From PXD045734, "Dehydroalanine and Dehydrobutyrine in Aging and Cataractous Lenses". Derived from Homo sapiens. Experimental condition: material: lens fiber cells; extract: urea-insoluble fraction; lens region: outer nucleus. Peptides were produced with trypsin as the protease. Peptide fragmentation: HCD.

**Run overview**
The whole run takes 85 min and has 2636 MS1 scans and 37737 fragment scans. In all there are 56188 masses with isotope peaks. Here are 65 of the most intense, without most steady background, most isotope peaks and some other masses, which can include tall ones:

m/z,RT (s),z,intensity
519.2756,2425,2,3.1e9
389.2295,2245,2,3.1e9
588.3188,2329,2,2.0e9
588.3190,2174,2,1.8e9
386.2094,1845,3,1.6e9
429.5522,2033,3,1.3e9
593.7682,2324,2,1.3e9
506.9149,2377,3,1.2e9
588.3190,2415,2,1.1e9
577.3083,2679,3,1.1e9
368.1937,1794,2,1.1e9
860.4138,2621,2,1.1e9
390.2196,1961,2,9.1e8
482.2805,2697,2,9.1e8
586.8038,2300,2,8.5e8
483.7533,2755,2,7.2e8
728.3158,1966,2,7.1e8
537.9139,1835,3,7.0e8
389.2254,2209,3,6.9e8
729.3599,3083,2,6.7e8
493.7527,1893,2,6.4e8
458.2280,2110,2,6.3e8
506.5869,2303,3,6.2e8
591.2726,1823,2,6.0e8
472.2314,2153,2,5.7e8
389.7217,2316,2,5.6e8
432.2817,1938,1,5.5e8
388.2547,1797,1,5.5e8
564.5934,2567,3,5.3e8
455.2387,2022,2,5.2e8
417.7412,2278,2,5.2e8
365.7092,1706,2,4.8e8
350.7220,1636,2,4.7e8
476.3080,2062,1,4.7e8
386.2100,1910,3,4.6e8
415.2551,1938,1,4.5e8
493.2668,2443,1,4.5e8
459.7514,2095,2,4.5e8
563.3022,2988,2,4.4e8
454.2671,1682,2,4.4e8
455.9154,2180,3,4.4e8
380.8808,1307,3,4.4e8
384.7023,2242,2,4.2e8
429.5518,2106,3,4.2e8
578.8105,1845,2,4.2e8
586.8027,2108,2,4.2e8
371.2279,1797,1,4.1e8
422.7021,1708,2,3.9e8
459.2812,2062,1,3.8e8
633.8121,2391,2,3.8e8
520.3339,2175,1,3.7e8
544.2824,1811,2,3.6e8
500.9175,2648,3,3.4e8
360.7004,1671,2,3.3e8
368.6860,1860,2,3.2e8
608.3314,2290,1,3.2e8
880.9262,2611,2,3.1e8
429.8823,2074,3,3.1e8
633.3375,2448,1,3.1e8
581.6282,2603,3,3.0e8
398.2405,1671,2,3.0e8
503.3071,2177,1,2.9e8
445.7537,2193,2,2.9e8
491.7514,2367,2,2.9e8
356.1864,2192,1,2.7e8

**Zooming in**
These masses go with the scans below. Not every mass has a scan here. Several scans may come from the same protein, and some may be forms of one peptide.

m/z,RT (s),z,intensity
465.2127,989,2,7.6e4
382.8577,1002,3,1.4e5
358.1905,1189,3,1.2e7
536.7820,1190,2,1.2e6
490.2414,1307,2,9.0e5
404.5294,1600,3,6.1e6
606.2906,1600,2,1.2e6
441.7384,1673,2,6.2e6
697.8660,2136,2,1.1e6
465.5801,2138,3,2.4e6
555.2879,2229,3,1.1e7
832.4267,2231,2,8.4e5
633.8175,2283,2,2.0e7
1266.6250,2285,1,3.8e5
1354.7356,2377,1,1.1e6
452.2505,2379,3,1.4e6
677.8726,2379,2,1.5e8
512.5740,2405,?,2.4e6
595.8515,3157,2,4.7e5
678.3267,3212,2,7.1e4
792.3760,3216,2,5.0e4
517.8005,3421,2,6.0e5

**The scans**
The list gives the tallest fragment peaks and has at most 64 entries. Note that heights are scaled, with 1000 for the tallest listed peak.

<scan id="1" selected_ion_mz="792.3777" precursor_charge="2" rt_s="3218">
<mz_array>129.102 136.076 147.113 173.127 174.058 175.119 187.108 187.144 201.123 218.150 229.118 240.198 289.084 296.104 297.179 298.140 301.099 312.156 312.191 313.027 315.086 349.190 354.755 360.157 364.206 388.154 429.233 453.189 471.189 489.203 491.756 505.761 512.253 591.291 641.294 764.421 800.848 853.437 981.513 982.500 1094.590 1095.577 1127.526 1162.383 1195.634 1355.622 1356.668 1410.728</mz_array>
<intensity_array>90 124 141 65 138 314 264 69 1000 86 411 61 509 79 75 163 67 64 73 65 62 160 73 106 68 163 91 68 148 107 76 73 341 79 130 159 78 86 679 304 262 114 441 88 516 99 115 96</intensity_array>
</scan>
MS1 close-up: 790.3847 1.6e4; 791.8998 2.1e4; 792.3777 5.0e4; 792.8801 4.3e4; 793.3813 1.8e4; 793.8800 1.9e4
Interpretation: VEDLGGC(cam)LVEYMAK - 0.99
Matched peaks:
ion	m/z
y1-H2O	129.102
imm. Y	136.076
y1	147.113
a2	201.123
y2	218.150
b2	229.118
y3	349.190
y4	512.253
y5	641.294
y7	853.437
y10	1127.526
y12	1355.622

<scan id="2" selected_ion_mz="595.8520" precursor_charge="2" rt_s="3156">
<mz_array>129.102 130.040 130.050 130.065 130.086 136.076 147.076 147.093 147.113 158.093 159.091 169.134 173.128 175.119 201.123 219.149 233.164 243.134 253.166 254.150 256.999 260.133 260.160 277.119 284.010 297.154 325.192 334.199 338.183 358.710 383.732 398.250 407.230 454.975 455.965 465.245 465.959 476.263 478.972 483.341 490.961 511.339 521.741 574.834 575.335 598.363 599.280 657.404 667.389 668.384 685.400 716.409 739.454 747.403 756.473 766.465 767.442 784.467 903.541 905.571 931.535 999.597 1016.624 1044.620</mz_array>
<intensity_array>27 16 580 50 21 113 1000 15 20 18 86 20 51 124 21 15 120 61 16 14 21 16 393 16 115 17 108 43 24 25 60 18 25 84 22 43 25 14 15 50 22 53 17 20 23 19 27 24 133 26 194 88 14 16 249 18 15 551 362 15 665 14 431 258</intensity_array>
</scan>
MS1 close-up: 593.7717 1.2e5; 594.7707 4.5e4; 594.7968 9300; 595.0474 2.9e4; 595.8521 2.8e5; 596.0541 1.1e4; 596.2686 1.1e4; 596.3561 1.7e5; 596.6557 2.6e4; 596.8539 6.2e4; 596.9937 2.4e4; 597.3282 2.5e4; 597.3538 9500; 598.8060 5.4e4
Interpretation: RALGISSVFLQ - 0.99
Matched peaks:
ion	m/z
y1-NH3	130.050
y1	147.076
IS-CO internal	173.128
IS internal	201.123
y2-NH3	243.134
y2	260.160
b7-H2O++	334.199
b8-H2O++	383.732
b4	398.250
y3	407.230
a5	483.341
b5	511.339
b6	598.363
a7	657.404
b7-H2O	667.389
b7	685.400
a8	756.473
b8-NH3	767.442
b8	784.467
a9	903.541
b9	931.535
a10	1016.624
b10	1044.620

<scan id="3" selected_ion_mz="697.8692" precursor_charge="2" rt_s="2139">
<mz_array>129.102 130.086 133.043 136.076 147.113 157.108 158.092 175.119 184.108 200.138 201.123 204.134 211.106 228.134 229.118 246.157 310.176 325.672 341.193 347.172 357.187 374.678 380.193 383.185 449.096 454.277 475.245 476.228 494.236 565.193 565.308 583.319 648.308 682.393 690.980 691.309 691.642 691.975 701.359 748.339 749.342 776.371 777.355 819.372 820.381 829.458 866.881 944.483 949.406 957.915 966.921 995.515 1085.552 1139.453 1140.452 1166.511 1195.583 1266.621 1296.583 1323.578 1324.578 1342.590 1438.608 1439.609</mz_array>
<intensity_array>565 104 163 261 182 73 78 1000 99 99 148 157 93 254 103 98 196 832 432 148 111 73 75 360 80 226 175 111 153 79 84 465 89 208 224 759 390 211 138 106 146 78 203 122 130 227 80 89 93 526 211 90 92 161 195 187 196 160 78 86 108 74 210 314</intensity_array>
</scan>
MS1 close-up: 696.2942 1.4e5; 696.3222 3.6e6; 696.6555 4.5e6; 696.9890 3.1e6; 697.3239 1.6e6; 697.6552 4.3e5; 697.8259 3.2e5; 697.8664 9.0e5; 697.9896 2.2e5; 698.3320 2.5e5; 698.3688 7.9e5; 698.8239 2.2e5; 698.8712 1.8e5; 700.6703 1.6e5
Interpretation: KAAEEEINSLYK - 0.90
Matched peaks:
ion	m/z
y1-H2O	129.102
y1-NH3	130.086
imm. Y	136.076
y1	147.113
b2	200.138
y2	310.176
b10	1085.552
y10	1195.583
y11	1266.621
Likely co-fragmented peptide: RAEFSGEC(cam)SNLADRGFDR [z=3] - y1 175.119, b3 357.187, y4 494.236, b6 648.308, b7 777.355

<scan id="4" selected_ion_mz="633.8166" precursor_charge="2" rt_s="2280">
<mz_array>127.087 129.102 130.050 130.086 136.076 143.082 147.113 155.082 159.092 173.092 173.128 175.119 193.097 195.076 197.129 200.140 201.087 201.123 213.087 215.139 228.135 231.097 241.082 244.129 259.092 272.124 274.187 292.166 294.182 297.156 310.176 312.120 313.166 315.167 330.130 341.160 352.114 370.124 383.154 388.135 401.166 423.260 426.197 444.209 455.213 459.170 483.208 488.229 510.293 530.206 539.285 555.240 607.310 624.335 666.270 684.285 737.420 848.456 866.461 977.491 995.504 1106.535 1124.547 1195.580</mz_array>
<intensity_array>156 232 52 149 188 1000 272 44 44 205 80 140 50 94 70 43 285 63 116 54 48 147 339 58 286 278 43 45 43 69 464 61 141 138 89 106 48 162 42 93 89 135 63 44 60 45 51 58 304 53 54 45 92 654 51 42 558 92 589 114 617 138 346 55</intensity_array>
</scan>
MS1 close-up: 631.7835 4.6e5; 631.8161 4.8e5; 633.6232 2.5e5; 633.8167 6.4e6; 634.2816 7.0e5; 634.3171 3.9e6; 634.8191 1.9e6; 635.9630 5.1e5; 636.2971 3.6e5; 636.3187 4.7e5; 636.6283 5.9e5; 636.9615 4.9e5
Compared with scan 3, the neutral mass is about 128.11 Da lighter. The peaks in common include that scan's y1, y2 and y10.
Interpretation: AAEEEINSLYK - 0.99
Matched peaks:
ion	m/z
y1-H2O	129.102
y1-NH3	130.086
imm. Y	136.076
b2	143.082
y1	147.113
AE-CO internal	173.092
SL-CO internal	173.128
IN-CO internal	200.140
AE internal	201.087
SL internal	201.123
IN internal	228.135
EE-CO internal	231.097
EE-H2O internal	241.082
a3	244.129
EE internal	259.092
b3	272.124
y2-H2O	292.166
INS-H2O internal	297.156
y2	310.176
AEE-H2O internal	312.120
INS internal	315.167
AEE internal	330.130
EEE-H2O internal	370.124
b4-H2O	383.154
EEE internal	388.135
b4	401.166
y3	423.260
EINS internal	444.209
AEEE internal	459.170
y4	510.293
b5	530.206
y5-NH3	607.310
y5	624.335
y6	737.420
y7-H2O	848.456
y7	866.461
y8-H2O	977.491
y8	995.504
y9-H2O	1106.535
y9	1124.547
y10	1195.580

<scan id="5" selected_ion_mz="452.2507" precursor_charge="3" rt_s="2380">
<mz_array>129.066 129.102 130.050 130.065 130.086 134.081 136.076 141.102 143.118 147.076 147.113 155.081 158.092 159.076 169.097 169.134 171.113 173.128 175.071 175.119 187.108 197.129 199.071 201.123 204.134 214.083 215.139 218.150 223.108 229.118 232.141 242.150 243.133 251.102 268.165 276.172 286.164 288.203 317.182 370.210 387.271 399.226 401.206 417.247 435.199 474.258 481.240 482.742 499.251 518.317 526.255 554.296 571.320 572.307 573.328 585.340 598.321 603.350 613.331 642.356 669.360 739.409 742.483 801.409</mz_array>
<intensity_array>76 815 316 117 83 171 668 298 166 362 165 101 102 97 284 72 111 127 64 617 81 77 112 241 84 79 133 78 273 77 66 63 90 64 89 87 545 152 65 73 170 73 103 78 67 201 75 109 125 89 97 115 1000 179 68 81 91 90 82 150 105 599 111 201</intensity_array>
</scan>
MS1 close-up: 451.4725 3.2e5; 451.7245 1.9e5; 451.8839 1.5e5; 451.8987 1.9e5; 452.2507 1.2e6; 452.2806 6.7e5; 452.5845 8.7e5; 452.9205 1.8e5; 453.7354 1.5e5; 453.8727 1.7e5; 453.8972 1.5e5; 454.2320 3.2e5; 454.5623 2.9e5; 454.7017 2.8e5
Interpretation: SSGLATVPAPGLER - 0.99
Matched peaks:
ion	m/z
a2	147.076
y1-NH3	158.092
b2	175.071
y1	175.119
b3-H2O	214.083
GLA internal	242.150
VPA internal	268.165
y5++	286.164
y7++	370.210
y3	417.247
b6-H2O	499.251
y5-NH3	554.296
y5	571.320
b7-H2O	598.321
y6	642.356
y7	739.409

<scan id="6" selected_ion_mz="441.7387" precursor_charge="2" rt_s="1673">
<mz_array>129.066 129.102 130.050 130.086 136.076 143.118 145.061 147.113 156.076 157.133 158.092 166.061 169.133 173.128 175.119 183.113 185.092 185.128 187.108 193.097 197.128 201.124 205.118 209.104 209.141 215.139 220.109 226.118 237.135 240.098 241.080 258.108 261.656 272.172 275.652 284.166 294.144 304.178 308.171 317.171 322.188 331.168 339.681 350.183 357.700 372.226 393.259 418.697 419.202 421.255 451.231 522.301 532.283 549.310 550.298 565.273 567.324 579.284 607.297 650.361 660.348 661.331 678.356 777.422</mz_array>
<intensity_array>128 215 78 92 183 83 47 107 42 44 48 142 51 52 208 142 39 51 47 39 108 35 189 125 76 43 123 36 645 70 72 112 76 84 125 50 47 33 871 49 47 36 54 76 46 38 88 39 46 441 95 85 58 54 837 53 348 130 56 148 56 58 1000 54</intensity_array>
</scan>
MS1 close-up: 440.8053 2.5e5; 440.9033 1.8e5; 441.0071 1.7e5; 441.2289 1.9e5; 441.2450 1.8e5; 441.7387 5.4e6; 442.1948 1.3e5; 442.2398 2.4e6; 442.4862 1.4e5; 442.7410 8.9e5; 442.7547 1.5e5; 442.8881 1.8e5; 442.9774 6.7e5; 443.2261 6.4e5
Interpretation: VHALEQVS - 0.98
Matched peaks:
ion	m/z
AL-CO internal	157.133
AL internal	185.128
y2-H2O	187.108
y2	205.118
HA internal	209.104
a2	209.141
b2	237.135
EQ-H2O internal	240.098
EQ internal	258.108
b5++	275.652
b3	308.171
HAL internal	322.188
b6-NH3++	331.168
b6++	339.681
a4	393.259
b4	421.255
HALE internal	451.231
a5	522.301
b5-H2O	532.283
b5	550.298
a6	650.361
b6-H2O	660.348
b6-NH3	661.331
b6	678.356
b7	777.422

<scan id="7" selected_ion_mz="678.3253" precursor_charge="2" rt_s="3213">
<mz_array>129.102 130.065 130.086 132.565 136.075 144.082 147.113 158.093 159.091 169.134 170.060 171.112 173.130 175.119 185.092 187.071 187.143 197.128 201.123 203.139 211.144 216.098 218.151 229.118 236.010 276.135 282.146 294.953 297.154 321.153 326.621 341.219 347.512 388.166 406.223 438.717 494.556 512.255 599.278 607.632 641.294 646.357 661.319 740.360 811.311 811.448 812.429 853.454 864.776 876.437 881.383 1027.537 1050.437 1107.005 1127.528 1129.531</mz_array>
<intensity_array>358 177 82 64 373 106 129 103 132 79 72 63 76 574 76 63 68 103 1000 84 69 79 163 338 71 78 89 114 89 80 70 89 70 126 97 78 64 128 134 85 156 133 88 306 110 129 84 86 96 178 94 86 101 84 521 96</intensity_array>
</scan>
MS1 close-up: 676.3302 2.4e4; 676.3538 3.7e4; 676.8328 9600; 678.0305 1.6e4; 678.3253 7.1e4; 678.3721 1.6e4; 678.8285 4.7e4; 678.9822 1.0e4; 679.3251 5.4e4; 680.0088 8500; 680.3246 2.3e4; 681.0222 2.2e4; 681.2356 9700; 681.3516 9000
Against scan 1, this peptide measures about 228.10 Da lighter. Shared peaks include that scan's y1, y2, y4, y5, y7 and y10.
Interpretation: DLGGC(cam)LVEYMAK - 0.99
Matched peaks:
ion	m/z
y1-H2O	129.102
y1-NH3	130.086
imm. Y	136.075
y1	147.113
a2	201.123
y2	218.151
b2	229.118
LGGC(cam) internal	388.166
y4	512.255
y5	641.294
y6	740.360
y7	853.454
y10	1127.528

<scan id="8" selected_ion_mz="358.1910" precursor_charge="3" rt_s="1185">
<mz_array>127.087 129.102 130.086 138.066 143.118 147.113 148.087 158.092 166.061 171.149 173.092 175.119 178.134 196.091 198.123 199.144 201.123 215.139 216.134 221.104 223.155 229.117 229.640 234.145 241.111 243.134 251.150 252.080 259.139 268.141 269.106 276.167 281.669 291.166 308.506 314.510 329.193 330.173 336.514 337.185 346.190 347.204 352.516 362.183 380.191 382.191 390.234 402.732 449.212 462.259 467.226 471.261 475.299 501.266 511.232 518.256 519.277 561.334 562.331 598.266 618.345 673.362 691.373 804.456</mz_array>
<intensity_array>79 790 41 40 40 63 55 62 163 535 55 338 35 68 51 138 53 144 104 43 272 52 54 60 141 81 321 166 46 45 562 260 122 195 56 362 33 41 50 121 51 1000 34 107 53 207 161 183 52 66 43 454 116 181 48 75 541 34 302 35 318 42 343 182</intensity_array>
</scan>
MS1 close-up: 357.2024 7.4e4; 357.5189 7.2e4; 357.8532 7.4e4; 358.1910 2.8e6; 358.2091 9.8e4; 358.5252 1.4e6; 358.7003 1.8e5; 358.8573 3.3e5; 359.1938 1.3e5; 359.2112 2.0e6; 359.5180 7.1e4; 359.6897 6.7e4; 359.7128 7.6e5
Interpretation: MHLESKATR - 0.99
Matched peaks:
ion	m/z
y1-NH3	158.092
AT internal	173.092
y1	175.119
SK-H2O internal	198.123
LE-CO internal	215.139
SK internal	216.134
HL-CO internal	223.155
y4-NH3++	229.640
a2	241.111
LE internal	243.134
HL internal	251.150
y2-NH3	259.139
b2	269.106
y2	276.167
y5++	281.669
y8+++	314.510
y3-H2O	329.193
y6-H2O++	337.185
y6++	346.190
y3	347.204
precursor-NH3+++	352.516
HLE-H2O internal	362.183
HLE internal	380.191
b3	382.191
y7++	402.732
y8-H2O++	462.259
HLES internal	467.226
y8++	471.261
y4	475.299
b4	511.232
y5	562.331
b5	598.266
y6-H2O	673.362
y6	691.373
y7	804.456

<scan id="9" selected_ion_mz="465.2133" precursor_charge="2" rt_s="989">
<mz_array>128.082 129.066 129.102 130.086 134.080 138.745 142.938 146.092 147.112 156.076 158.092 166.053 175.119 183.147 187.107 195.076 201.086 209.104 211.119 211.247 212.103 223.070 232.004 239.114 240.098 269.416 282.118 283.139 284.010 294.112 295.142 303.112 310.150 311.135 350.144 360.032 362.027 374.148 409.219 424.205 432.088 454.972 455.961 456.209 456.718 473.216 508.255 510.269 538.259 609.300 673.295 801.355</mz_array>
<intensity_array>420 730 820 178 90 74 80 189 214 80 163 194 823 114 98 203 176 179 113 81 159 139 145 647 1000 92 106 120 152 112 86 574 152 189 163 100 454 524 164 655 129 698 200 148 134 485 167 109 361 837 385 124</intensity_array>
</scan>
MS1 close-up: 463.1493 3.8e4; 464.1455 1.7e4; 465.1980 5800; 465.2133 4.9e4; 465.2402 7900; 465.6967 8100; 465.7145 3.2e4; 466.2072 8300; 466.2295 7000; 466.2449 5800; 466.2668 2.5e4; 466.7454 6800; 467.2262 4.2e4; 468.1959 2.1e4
Interpretation: QQAEVAHM(ox) - 0.90; alternatively QQAEVAH(ox)M - 0.05
The fragments leave the site open.
Matched peaks for the first candidate:
ion	m/z
y1	166.053
b2-H2O	239.114
b2-NH3	240.098
y2	303.112
b3-H2O	310.150
b3-NH3	311.135
y3	374.148
y4-CH4SO	409.219
precursor-H2O++	456.209
y4	473.216
b5-H2O	538.259
b6-H2O	609.300
y6	673.295
y7	801.355

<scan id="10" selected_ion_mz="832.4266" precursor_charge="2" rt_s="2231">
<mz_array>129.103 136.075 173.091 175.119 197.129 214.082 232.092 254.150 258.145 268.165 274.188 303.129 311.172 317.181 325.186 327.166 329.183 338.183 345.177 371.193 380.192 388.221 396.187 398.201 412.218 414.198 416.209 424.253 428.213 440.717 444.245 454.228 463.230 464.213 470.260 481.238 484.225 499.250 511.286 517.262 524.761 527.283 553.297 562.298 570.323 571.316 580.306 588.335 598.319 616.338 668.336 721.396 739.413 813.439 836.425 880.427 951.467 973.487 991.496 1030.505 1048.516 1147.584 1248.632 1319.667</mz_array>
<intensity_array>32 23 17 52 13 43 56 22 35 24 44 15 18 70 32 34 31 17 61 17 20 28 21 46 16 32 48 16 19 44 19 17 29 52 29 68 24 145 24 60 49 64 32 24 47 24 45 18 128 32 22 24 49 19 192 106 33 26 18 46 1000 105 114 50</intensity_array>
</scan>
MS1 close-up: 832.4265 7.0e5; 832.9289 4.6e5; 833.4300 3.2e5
Compared with scan 5, this peptide measures about 309.11 Da heavier. Moved by the same mass, divided by the ion's charge: that scan's y1 to 484.225 (y4 here), y5 to 880.427 (y8 here), y5++ to 440.717 (y8++ here), y6 to 951.467 (y9 here), y7 to 1048.516 (y10 here).
Interpretation: SSGLATVPAPGLERDHG - 0.99
Matched peaks:
ion	m/z
AT internal	173.091
VP internal	197.129
b3-H2O	214.082
b3	232.092
SGL internal	258.145
VPA internal	268.165
a4	317.181
b4-H2O	327.166
SGLA internal	329.183
b4	345.177
a5	388.221
b5-H2O	398.201
b5	416.209
y8++	440.717
y4	484.225
b6-H2O	499.250
b6	517.262
y10++	524.761
b7-H2O	598.319
PGLERD internal	668.336
y8	880.427
y9	951.467
y10-H2O	1030.505
y10	1048.516
y11	1147.584
y12	1248.632
y13	1319.667

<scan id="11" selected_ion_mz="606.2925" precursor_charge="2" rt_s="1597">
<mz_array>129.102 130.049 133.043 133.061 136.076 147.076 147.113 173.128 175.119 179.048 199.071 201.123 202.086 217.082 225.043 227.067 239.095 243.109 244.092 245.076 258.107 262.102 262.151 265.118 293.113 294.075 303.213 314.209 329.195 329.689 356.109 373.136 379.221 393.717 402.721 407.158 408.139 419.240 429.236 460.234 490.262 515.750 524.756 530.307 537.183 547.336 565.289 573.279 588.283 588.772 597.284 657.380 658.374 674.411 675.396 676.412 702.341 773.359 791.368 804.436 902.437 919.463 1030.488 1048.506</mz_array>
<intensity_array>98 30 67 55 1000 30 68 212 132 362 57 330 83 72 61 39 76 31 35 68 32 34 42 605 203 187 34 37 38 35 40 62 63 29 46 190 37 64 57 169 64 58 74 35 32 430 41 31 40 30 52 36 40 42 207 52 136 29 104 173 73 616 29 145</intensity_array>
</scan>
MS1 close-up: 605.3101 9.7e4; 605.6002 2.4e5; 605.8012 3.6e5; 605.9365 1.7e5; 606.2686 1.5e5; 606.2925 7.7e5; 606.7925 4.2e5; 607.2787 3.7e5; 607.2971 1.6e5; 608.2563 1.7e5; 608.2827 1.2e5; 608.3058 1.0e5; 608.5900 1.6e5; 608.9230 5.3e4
Interpretation: YEN(deam)EQPFRK - 0.99
Matched peaks:
ion	m/z
y1-H2O	129.102
imm. Y	136.076
y1	147.113
EN(deam)-CO internal	217.082
EN(deam)-H2O internal	227.067
EN(deam) internal	245.076
EQ internal	258.107
a2	265.118
b2	293.113
y2	303.213
y5-NH3++	329.689
N(deam)EQ internal	373.136
y6-H2O++	393.717
y6++	402.721
b3	408.139
y7++	460.234
y8-H2O++	515.750
y8++	524.756
y4-NH3	530.307
b4	537.183
y4	547.336
precursor-H2O++	597.284
y5	675.396
y6	804.436
y7-NH3	902.437
y7	919.463
y8-H2O	1030.488
y8	1048.506

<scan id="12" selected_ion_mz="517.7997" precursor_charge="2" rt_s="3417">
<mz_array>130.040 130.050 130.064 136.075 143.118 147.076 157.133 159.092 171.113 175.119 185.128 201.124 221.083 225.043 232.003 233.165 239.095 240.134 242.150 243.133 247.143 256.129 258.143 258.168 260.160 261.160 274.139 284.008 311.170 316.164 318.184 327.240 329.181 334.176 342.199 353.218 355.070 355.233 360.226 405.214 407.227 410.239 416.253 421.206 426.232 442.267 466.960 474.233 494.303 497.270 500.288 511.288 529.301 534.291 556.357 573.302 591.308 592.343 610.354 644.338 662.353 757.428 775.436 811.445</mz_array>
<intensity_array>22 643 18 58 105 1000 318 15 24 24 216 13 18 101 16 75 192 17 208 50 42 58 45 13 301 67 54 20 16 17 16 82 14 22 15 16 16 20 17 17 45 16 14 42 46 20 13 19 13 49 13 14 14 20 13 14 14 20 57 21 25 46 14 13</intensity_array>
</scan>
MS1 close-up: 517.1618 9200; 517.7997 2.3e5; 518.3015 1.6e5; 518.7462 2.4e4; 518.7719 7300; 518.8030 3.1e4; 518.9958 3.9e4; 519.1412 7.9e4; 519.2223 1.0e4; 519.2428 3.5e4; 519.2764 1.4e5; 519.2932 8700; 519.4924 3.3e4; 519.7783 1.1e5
Relative to scan 2, the neutral mass is about 156.10 Da lighter. Shared peaks include that scan's y1, y2 and y3. Shifted by that mass: scan 2's b4 to 242.150 (b3 here), b5 to 355.233 (b4 here), b6 to 442.267 (b5 here), b7 to 529.301 (b6 here), b9 to 775.436 (b8 here).
Interpretation: ALGISSVFLQ - 0.99
Matched peaks:
ion	m/z
y1-NH3	130.050
LG-CO internal	143.118
y1	147.076
a2	157.133
LG internal	171.113
b2	185.128
IS internal	201.124
FL-CO internal	233.165
GIS-H2O internal	240.134
b3	242.150
y2-NH3	243.133
VF internal	247.143
SSV-H2O internal	256.129
GIS internal	258.143
y2	260.160
FL internal	261.160
SSV internal	274.139
SVF-H2O internal	316.164
a4	327.240
SVF internal	334.176
b4	355.233
VFL internal	360.226
y3	407.227
SSVF internal	421.206
b5	442.267
b6-H2O	511.288
b6	529.301
b7-H2O	610.354
y6-H2O	662.353
b8-H2O	757.428
b8	775.436

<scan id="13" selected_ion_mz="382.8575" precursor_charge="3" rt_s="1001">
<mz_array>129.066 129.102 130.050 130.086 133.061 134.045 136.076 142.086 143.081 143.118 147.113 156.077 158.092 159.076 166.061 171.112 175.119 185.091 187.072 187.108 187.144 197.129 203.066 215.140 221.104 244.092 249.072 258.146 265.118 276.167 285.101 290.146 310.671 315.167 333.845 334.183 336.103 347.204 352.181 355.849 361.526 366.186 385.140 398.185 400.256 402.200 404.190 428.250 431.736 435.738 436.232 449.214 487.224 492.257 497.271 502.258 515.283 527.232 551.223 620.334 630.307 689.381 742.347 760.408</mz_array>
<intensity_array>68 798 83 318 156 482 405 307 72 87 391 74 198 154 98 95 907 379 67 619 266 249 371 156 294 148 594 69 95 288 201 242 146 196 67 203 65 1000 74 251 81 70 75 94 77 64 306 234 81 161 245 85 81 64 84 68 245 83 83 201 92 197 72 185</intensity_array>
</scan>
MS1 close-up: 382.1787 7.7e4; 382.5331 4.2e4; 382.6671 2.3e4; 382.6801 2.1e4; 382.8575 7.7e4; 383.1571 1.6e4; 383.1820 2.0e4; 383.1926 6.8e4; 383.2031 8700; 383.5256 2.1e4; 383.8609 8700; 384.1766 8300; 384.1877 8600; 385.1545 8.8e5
Interpretation: M(ox)HLESK(cm)ATR - 0.45; alternatively MH(ox)LESK(cm)ATR - 0.05; alternatively another sequence or form - 0.50
The fragments leave the site open.
Matched peaks for the first candidate:
ion	m/z
y1-NH3	158.092
y1	175.119
b2-CH4SO	221.104
y4-H2O++	258.146
y2	276.167
b2	285.101
y5++	310.671
y8+++	333.845
y3	347.204
precursor-CH4SO+++	361.526
y6-H2O++	366.186
b3	398.185
y7++	431.736
b4	527.232
y5	620.334

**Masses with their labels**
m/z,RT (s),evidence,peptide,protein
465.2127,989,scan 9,QQAEVAHM(ox) (site uncertain),BFSP2
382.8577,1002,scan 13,M(ox)HLESK(cm)ATR (only a guess),"BFSP2, if the peptide is right"
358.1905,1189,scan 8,MHLESKATR,BFSP2
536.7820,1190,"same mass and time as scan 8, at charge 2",MHLESKATR,BFSP2
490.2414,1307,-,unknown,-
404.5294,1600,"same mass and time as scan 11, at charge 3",YEN(deam)EQPFRK,BFSP2
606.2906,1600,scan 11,YEN(deam)EQPFRK,BFSP2
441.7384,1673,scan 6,VHALEQVS,BFSP2
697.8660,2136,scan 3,KAAEEEINSLYK,BFSP2
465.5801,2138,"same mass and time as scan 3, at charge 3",KAAEEEINSLYK,BFSP2
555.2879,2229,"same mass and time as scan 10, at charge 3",SSGLATVPAPGLERDHG,BFSP2
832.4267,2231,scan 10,SSGLATVPAPGLERDHG,BFSP2
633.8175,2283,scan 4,AAEEEINSLYK,BFSP2
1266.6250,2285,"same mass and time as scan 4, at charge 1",AAEEEINSLYK,BFSP2
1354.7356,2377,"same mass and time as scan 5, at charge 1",SSGLATVPAPGLER,BFSP2
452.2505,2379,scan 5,SSGLATVPAPGLER,BFSP2
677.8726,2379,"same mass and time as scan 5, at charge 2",SSGLATVPAPGLER,BFSP2
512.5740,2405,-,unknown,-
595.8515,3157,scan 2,RALGISSVFLQ,BFSP2
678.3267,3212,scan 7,DLGGC(cam)LVEYMAK,BFSP2
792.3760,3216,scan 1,VEDLGGC(cam)LVEYMAK,BFSP2
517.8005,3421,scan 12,ALGISSVFLQ,BFSP2

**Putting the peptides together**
- Scans 1, 2, 3, 4, 5, 6, 7, 8, 9, 10, 11 and 12: 12 peptides of Phakinin (BFSP2, Q13515). These scans cover residues 76-86, 90-106, 108-129, 138-146, 192-211 and 298-305 of its 415 residues. Scan 13 may belong here too.